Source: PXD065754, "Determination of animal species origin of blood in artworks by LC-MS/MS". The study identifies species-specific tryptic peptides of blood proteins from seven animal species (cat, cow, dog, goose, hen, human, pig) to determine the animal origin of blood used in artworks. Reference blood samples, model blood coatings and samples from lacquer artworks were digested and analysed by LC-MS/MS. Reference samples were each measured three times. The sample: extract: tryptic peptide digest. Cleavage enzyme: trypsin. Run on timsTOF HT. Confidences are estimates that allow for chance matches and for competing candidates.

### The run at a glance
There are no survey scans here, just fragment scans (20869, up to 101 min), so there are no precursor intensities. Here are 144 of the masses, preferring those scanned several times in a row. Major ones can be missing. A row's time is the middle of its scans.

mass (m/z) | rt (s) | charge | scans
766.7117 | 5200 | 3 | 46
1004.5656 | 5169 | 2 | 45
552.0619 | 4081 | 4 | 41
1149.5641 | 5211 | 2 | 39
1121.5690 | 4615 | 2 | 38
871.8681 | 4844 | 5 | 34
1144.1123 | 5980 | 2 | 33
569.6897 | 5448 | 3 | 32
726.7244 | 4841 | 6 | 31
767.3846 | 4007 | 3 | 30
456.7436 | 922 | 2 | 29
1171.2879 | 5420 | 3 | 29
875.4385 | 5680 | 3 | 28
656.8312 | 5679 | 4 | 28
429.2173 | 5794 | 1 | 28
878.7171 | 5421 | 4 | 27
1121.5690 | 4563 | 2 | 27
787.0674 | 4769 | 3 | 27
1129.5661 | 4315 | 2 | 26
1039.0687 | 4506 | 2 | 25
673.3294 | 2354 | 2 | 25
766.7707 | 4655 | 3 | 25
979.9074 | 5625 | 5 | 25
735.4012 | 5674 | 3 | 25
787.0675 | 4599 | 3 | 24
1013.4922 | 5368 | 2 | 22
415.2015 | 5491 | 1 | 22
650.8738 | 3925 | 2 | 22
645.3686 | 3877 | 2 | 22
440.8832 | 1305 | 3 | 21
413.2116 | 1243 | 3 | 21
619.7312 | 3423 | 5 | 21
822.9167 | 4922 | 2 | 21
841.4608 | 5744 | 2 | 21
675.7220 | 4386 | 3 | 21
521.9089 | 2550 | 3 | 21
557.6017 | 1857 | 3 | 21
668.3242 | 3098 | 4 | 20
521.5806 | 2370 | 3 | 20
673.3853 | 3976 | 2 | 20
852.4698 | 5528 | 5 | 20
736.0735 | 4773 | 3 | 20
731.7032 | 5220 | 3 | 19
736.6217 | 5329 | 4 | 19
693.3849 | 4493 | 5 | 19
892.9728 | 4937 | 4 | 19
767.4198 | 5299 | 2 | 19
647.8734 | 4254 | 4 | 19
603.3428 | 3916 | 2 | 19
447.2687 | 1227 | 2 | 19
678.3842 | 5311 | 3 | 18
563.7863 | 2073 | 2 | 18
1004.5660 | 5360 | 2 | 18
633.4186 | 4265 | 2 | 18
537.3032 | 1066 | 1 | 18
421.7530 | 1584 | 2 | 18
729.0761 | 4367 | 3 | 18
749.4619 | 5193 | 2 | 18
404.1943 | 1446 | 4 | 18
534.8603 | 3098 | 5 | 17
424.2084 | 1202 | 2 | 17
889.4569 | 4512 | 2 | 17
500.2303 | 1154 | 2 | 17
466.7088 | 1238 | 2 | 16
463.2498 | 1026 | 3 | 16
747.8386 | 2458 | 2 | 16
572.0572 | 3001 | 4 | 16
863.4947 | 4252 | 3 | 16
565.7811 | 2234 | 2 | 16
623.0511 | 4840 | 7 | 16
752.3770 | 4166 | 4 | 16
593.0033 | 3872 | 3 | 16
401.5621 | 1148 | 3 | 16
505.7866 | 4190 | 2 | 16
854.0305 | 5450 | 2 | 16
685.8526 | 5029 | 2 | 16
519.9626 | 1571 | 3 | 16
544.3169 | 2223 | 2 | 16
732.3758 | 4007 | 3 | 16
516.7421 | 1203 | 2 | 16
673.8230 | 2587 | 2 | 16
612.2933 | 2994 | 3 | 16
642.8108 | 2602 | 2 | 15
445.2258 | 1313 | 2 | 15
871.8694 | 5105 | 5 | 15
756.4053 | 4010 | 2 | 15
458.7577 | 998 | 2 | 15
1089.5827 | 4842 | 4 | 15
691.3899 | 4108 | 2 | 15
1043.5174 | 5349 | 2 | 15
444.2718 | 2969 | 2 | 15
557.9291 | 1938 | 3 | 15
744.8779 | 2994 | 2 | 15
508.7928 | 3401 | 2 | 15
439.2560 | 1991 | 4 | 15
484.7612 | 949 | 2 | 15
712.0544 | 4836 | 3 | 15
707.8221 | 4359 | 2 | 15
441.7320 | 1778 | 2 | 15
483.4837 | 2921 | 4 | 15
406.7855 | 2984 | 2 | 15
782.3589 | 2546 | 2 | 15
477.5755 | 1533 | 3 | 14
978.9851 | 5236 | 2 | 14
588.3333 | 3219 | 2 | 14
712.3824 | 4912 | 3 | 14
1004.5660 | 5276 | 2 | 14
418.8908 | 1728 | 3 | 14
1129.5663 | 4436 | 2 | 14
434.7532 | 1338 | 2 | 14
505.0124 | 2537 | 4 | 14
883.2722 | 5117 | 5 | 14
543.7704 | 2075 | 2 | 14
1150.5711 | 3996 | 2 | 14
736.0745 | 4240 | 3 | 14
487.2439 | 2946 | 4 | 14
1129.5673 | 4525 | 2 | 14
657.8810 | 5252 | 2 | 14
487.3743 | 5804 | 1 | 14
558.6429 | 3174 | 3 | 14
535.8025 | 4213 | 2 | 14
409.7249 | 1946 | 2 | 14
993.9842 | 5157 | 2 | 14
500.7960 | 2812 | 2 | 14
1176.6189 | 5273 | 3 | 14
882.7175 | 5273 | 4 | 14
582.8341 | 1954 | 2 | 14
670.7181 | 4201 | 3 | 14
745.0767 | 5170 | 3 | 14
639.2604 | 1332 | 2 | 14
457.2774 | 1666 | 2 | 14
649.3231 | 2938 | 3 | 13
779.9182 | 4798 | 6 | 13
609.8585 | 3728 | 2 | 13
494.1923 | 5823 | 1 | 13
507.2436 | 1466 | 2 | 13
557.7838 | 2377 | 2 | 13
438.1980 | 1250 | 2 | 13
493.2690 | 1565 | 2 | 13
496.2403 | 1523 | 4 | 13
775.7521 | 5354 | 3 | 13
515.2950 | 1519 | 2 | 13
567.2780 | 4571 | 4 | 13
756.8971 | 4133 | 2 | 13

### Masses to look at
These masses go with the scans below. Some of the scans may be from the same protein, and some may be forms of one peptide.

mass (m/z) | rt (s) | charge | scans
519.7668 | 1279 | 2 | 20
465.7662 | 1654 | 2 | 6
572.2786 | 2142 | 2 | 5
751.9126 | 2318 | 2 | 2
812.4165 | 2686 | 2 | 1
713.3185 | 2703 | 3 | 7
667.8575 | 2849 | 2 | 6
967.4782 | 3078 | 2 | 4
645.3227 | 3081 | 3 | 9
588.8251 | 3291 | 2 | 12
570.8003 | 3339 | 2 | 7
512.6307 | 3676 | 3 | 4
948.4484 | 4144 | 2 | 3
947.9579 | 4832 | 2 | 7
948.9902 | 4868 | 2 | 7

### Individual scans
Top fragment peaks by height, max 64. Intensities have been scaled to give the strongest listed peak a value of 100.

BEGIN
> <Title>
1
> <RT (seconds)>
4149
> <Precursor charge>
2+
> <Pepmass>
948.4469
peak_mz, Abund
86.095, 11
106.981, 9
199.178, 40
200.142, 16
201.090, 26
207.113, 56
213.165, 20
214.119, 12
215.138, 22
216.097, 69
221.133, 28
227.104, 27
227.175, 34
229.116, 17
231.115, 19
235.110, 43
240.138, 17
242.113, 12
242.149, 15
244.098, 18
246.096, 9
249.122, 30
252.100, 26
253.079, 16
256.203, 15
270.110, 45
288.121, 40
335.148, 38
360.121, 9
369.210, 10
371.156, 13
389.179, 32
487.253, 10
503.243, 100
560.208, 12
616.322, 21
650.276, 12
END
Leading candidate: Q[Deamidated]ASFTNFDPTGLLPAC[Carbamidomethyl]R
Probability: 40%
Other contenders: something unlisted - 60%
Fragment annotation: {"86.095": "L/I immonium", "201.090": "b2", "270.110": "b3-H2O", "288.121": "b3", "335.148": "y2", "371.156": "int. DPTG", "503.243": "y4", "616.322": "y5", "650.276": "b6"}

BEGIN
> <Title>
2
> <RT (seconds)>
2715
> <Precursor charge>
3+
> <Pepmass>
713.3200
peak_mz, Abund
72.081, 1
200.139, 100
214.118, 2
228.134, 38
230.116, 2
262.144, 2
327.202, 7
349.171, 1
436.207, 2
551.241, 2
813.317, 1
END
Leading candidate: NIVNNGHSFNVEFDDSSDK
Probability: 90%
Fragment annotation: {"72.081": "V immonium", "200.139": "a2", "214.118": "int. VN", "228.134": "b2", "262.144": "y2", "327.202": "b3", "349.171": "y3", "436.207": "y4", "551.241": "y5", "813.317": "y7"}

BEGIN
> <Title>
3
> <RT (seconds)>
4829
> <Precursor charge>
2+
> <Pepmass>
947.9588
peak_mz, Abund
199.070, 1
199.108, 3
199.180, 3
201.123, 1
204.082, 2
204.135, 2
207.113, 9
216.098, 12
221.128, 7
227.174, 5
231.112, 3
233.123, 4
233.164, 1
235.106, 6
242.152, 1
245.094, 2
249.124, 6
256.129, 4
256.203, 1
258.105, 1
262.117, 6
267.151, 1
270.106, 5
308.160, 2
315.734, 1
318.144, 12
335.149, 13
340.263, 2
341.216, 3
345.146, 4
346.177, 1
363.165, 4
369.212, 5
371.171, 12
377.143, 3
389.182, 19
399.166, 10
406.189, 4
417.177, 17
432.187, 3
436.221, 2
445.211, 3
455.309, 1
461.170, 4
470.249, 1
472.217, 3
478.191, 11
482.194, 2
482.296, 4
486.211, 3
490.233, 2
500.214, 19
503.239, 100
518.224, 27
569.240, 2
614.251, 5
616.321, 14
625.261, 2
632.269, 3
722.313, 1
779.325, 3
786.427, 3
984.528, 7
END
Leading candidate: QASFTNFDPTGLLPAC[Carbamidomethyl]R
Probability: 90%
Fragment annotation: {"199.108": "int. PT", "199.180": "int. LL-CO", "207.113": "int. SF-CO", "216.098": "int. TN", "221.128": "int. FT-CO", "227.174": "int. LL", "231.112": "int. FT-H2O", "235.106": "int. SF", "249.124": "int. FT", "256.129": "int. PTG", "262.117": "int. NF", "270.106": "b3-NH3", "335.149": "y2", "363.165": "int. FTN", "369.212": "int. PTGL", "377.143": "int. NFD", "406.189": "y3", "417.177": "b4-NH3", "478.191": "int. TNFD", "482.296": "int. PTGLL", "486.211": "y4-NH3", "503.239": "y4", "518.224": "b5-NH3", "616.321": "y5", "632.269": "b6-NH3", "786.427": "y7", "984.528": "y9"}

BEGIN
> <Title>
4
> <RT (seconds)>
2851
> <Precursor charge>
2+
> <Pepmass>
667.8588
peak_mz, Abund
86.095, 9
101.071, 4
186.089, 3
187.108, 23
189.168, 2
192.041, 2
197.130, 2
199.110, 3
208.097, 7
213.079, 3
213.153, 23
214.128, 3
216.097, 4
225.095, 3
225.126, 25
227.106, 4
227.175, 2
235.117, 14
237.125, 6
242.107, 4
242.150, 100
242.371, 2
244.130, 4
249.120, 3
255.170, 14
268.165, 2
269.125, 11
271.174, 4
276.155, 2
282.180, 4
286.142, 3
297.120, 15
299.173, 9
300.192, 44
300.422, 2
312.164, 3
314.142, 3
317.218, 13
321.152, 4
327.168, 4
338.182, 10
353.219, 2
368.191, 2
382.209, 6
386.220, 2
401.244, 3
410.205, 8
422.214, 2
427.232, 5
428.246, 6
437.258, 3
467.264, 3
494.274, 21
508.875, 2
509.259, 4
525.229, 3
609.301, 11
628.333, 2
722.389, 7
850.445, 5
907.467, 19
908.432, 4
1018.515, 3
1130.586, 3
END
Leading candidate: SVLQGGALDGVYR
Probability: 99%
Fragment annotation: {"86.095": "L/I immonium", "101.071": "Q immonium", "186.089": "int. GGA", "187.108": "b2", "242.150": "int. GAL", "282.180": "b3-H2O", "286.142": "int. LDG", "299.173": "int. LQG", "300.192": "b3", "321.152": "y2-NH3", "338.182": "y2", "428.246": "b4", "437.258": "y3", "467.264": "b5-H2O", "494.274": "y4", "509.259": "y10-H2O(2+)", "609.301": "y5", "722.389": "y6", "850.445": "y8", "907.467": "y9", "1018.515": "y10-NH3", "1130.586": "y11-H2O"}

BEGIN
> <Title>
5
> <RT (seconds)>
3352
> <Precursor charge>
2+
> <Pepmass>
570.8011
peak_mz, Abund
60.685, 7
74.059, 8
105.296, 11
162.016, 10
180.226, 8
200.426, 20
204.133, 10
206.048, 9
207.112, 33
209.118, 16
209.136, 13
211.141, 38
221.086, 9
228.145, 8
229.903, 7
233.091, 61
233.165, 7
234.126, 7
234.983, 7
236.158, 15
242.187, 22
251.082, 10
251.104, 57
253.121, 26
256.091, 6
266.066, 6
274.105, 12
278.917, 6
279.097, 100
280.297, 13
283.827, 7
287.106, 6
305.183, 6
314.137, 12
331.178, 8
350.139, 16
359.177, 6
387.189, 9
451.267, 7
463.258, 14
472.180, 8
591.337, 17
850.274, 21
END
Leading candidate: YDASLKPLSF
Probability: 45%
Other contenders: something unlisted - 55%
Fragment annotation: {"251.104": "a2", "253.121": "y2", "256.091": "int. DAS-H2O", "274.105": "int. DAS", "279.097": "b2", "350.139": "b3", "387.189": "int. DASL", "463.258": "y4"}

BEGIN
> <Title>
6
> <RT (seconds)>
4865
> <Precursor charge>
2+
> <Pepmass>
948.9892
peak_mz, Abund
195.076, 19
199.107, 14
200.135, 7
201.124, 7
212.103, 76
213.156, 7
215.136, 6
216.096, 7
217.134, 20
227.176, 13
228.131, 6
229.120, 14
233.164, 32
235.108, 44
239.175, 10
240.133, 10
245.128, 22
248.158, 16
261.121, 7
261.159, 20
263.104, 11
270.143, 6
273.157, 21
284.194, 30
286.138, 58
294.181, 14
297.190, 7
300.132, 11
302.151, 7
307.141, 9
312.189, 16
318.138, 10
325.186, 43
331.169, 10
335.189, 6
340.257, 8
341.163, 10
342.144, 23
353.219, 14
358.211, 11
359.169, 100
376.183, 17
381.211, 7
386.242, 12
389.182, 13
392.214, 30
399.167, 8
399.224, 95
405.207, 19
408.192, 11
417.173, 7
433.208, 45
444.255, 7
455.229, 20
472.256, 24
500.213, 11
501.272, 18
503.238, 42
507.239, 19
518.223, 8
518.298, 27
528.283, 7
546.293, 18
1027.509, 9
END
Leading candidate: LGLDFPNLPYFIDGSTK
Probability: 99%
Fragment annotation: {"248.158": "y2", "284.194": "b3", "335.189": "y3", "381.211": "b4-H2O", "392.214": "y4", "399.224": "b4", "507.239": "y5", "518.298": "a5", "528.283": "b5-H2O", "546.293": "b5", "1027.509": "y9"}

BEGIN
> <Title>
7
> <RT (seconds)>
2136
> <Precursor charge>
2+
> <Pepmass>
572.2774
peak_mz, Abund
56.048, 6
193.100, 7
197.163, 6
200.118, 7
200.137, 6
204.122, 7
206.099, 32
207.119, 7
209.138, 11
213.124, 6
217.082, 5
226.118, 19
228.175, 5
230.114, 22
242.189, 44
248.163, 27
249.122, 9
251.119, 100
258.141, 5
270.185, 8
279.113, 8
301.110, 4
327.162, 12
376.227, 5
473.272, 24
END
Leading candidate: not identified

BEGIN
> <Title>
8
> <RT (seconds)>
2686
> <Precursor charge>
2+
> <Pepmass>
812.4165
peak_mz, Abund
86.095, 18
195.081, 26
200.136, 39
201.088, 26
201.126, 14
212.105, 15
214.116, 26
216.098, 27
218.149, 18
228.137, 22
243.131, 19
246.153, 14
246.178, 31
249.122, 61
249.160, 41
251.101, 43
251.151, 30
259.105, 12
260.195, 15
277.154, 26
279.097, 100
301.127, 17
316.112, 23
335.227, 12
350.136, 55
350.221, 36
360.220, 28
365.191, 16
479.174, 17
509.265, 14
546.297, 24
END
Leading candidate: YDAELHIVHWNVK
Probability: 99%
Fragment annotation: {"86.095": "L/I immonium", "246.178": "y2", "251.101": "a2", "279.097": "b2", "316.112": "int. DAE", "350.136": "b3", "360.220": "y3", "479.174": "b4", "546.297": "y4"}

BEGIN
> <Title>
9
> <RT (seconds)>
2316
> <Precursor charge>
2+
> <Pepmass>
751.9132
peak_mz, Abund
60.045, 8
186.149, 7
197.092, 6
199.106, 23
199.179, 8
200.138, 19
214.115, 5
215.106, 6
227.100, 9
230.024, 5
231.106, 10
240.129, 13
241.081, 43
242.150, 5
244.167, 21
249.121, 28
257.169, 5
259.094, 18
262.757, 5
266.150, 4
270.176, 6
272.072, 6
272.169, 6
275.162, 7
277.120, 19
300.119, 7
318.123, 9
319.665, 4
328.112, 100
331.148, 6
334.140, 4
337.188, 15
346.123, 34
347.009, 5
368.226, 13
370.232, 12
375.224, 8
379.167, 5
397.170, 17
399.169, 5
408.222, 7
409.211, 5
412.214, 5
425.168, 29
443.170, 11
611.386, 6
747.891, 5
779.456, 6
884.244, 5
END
Leading candidate: [Acetyl]-TDSPIPAPAPAAKPK
Probability: 90%
Fragment annotation: {"60.045": "S immonium", "200.138": "int. AK", "241.081": "b2-H2O", "244.167": "y2", "259.094": "b2", "266.150": "int. PAP", "300.119": "int. DSP", "318.123": "a3", "328.112": "b3-H2O", "337.188": "int. PAPA", "346.123": "b3", "368.226": "int. PAAK", "408.222": "int. PAPAA", "425.168": "b4-H2O", "443.170": "b4", "611.386": "y6"}

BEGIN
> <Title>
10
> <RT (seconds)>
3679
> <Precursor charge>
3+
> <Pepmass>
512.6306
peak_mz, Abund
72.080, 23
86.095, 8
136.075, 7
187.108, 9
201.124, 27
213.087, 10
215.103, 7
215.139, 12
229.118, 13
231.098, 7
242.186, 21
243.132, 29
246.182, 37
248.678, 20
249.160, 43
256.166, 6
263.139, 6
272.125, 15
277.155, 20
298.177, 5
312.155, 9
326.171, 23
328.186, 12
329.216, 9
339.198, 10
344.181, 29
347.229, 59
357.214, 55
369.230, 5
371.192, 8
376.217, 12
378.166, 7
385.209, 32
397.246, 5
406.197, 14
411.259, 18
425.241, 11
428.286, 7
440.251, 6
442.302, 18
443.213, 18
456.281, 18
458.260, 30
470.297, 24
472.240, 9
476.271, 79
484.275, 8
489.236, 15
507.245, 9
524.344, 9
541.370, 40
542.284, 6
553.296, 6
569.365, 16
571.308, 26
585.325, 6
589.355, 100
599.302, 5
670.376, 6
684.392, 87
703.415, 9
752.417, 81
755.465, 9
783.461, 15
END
Leading candidate: no peptide assigned
Seems to contain ions of: LKDLVDVYLETVK, 3+, precursor 512.30. Ions: b2 242.186, y2 246.182, y3 347.229, b3 357.214, b4 470.297, y4 476.271, b5 569.365, y5 589.355, b6 684.392, y6 752.417, b7 783.461

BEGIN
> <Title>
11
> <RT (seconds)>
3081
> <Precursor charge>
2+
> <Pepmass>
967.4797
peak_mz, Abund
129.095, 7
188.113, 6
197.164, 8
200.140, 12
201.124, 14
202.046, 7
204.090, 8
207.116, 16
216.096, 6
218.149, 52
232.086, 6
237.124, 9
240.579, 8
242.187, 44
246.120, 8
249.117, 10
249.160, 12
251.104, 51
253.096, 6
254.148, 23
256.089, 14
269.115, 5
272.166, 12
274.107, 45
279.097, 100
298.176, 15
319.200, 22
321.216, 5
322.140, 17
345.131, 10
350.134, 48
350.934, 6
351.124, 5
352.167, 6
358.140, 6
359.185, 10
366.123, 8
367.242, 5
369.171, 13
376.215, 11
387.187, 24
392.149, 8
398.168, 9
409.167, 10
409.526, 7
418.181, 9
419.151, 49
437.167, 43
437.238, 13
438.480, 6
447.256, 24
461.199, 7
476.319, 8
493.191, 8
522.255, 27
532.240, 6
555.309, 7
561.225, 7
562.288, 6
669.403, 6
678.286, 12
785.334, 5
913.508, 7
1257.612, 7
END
Leading candidate: YDASLKPLSFSYDAGTAK
Probability: 90%
Fragment annotation: {"200.140": "y2-H2O", "201.124": "y2-NH3", "218.149": "y2", "242.187": "int. LK", "251.104": "a2", "279.097": "b2", "298.176": "int. PLS", "319.200": "y3", "322.140": "a3", "350.134": "b3", "376.215": "y4", "387.187": "int. DASL", "398.168": "int. FSY", "419.151": "b4-H2O", "437.167": "b4", "447.256": "y5", "532.240": "b5-H2O", "562.288": "y6"}

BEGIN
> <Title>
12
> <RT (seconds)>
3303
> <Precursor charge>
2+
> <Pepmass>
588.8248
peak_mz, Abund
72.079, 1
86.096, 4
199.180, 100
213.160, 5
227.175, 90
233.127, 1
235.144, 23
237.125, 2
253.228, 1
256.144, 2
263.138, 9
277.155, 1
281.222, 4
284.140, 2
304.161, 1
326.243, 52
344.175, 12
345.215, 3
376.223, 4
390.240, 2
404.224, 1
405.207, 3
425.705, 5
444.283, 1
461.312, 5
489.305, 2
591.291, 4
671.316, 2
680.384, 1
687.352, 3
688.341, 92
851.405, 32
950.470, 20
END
Leading candidate: not identified

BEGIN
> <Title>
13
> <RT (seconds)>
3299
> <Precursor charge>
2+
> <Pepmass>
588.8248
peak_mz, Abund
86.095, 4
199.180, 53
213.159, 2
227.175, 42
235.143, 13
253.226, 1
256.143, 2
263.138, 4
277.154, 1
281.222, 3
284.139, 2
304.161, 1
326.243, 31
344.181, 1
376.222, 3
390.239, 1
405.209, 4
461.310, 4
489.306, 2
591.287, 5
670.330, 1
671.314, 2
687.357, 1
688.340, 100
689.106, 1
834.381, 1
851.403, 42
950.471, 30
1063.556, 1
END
Leading candidate: IIVKQCDMVK
Probability: 35%
Other contenders: something unlisted - 65%
Fragment annotation: {"86.095": "L/I immonium", "199.180": "a2", "213.159": "int. IV", "227.175": "b2", "326.243": "b3", "834.381": "y7-NH3", "851.403": "y7", "950.471": "y8", "1063.556": "y9"}

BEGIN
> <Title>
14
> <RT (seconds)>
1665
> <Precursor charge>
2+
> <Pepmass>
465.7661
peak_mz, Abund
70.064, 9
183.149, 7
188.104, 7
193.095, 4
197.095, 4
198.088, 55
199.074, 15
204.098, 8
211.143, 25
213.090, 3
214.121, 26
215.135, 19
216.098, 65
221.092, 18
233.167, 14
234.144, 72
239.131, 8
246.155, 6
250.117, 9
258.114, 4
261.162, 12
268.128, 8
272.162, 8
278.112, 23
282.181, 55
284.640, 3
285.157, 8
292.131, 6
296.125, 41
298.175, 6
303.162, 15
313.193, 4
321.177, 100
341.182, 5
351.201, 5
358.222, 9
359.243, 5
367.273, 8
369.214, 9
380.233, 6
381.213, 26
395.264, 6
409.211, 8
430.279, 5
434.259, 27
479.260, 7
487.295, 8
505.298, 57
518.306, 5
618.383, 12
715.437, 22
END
Leading candidate: QSPIAISSK
Probability: 99%
Fragment annotation: {"70.064": "P immonium", "183.149": "int. PI-CO", "188.104": "a2", "198.088": "b2-H2O", "199.074": "b2-NH3", "211.143": "int. PI", "216.098": "b2", "234.144": "y2", "272.162": "int. AIS", "282.181": "int. PIA", "285.157": "a3", "296.125": "b3-NH3", "298.175": "int. SPI", "303.162": "y3-H2O", "321.177": "y3", "358.222": "y7(2+)", "369.214": "int. SPIA", "395.264": "int. PIAI", "409.211": "b4-NH3", "434.259": "y4", "479.260": "b5-H2O", "505.298": "y5", "618.383": "y6", "715.437": "y7"}

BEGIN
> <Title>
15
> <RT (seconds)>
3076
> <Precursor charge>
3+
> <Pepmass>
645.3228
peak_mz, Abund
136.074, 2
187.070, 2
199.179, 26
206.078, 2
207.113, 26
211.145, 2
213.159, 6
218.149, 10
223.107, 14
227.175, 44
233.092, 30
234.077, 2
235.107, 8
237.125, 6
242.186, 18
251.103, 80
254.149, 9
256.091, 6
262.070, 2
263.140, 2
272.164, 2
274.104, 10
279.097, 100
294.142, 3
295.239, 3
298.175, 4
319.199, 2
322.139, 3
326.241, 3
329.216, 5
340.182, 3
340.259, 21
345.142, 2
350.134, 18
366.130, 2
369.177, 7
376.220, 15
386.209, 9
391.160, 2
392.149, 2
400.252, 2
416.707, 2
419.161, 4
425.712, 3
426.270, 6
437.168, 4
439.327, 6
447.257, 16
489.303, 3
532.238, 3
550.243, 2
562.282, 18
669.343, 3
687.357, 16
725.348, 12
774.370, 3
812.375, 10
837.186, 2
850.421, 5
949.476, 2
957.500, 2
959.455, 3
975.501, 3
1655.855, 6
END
Same neutral mass as scan 11, in a different charge state and at about the same time. Recurring here: scan 11's b2, b3, b4, y2, y3, y4, y5 and y6.
Leading candidate: YDASLKPLSFSYDAGTAK
Probability: 99%
Fragment annotation: {"136.074": "Y immonium", "187.070": "int. DA", "207.113": "int. SF-CO", "211.145": "int. PL", "218.149": "y2", "235.107": "int. SF", "242.186": "int. LK", "251.103": "a2", "256.091": "int. DAS-H2O", "274.104": "int. DAS", "279.097": "b2", "298.175": "int. PLS", "319.199": "y3", "322.139": "a3", "329.216": "int. SLK", "345.142": "int. DAGT", "350.134": "b3", "366.130": "int. SYD", "376.220": "y4", "400.252": "int. ASLK", "419.161": "b4-H2O", "426.270": "int. SLKP", "437.168": "b4", "447.257": "y5", "532.238": "b5-H2O", "550.243": "b5", "562.282": "y6", "725.348": "y7", "812.375": "y8", "957.500": "b9-H2O", "959.455": "y9", "975.501": "b9", "1655.855": "y16"}

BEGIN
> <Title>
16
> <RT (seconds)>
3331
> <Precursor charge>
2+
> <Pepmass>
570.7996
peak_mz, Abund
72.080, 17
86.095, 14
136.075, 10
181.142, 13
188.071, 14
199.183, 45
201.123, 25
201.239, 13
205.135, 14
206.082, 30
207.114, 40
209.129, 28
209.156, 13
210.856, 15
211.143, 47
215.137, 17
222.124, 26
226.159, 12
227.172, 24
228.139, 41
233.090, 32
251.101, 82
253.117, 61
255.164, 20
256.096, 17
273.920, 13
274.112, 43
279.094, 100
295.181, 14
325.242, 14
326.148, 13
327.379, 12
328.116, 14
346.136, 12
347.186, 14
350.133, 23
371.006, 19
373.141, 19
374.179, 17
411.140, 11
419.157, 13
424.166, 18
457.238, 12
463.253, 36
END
Leading candidate: YDASLKPLSF
Probability: 40%
Other contenders: something unlisted - 60%
Fragment annotation: {"86.095": "L/I immonium", "136.075": "Y immonium", "251.101": "a2", "253.117": "y2", "279.094": "b2", "350.133": "b3", "419.157": "b4-H2O", "463.253": "y4"}

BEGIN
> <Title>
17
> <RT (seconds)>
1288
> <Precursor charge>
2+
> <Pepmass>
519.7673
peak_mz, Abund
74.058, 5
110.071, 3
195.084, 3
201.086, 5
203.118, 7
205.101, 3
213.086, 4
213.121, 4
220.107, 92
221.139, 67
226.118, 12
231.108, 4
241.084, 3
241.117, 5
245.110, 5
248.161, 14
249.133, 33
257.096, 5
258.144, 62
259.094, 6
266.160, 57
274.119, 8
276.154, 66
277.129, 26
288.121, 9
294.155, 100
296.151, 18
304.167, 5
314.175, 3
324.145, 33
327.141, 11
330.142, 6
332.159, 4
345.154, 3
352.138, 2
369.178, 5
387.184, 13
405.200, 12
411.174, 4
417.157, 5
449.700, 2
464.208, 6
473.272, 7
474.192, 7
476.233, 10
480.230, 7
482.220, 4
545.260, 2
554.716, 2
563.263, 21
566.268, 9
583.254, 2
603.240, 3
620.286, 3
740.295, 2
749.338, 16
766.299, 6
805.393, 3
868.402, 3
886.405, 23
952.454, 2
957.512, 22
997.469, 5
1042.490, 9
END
Leading candidate: no confident match

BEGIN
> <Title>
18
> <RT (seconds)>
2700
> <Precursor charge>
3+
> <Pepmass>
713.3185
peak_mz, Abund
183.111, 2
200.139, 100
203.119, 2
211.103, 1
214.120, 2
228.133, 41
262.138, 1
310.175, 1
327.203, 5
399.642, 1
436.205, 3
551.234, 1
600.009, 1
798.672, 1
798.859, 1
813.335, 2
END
Same precursor as scan 2 and at about the same time. The peaks in common include that scan's b2, b3, y2, y4, y5 and y7.
Leading candidate: NIVNNGHSFNVEFDDSSDK
Probability: 90%
Fragment annotation: {"200.139": "a2", "214.120": "int. VN", "228.133": "b2", "262.138": "y2", "310.175": "b3-NH3", "327.203": "b3", "436.205": "y4", "551.234": "y5", "813.335": "y7"}

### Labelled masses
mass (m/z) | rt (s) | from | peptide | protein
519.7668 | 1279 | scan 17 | unknown | -
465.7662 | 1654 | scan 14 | QSPIAISSK | Carbonic anhydrase (A0A8B9E0K2)
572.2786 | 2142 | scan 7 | unknown | -
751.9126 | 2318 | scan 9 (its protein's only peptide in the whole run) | [Acetyl]-TDSPIPAPAPAAKPK | H1-0 (rests on one peptide)
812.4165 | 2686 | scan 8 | YDAELHIVHWNVK | Carbonic anhydrase (A0A8B9E0K2)
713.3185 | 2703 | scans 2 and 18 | NIVNNGHSFNVEFDDSSDK | Carbonic anhydrase (A0A8B9E0K2)
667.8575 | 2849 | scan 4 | SVLQGGALDGVYR | Carbonic anhydrase (A0A8B9E0K2)
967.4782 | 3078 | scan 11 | YDASLKPLSFSYDAGTAK | Carbonic anhydrase (A0A8B9E0K2)
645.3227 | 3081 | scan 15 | YDASLKPLSFSYDAGTAK | Carbonic anhydrase (A0A8B9E0K2)
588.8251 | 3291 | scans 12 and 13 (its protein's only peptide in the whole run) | IIVKQCDMVK (only a guess) | CASP8-associated protein 2 (A0A8B9DTL1), if the peptide is right (rests on one peptide)
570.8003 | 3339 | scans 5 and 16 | YDASLKPLSF (only a guess) | Carbonic anhydrase (A0A8B9E0K2), if the peptide is right
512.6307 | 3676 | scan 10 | unknown | -
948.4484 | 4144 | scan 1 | Q[Deamidated]ASFTNFDPTGLLPAC[Carbamidomethyl]R (only a guess) | Carbonic anhydrase (A0A8B9E0K2), if the peptide is right
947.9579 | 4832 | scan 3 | QASFTNFDPTGLLPAC[Carbamidomethyl]R | Carbonic anhydrase (A0A8B9E0K2)
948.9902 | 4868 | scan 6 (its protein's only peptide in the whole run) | LGLDFPNLPYFIDGSTK | glutathione transferase (A0A8B9DWX2) (rests on one peptide)

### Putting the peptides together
- Scans 2, 3, 4, 8, 11, 14, 15 and 18: 6 peptides of Carbonic anhydrase (A0A8B9E0K2). These scans cover residues 50-58, 62-111, 136-148 and 194-210 of its 282 residues. Scans 1, 5 and 16 may belong here too.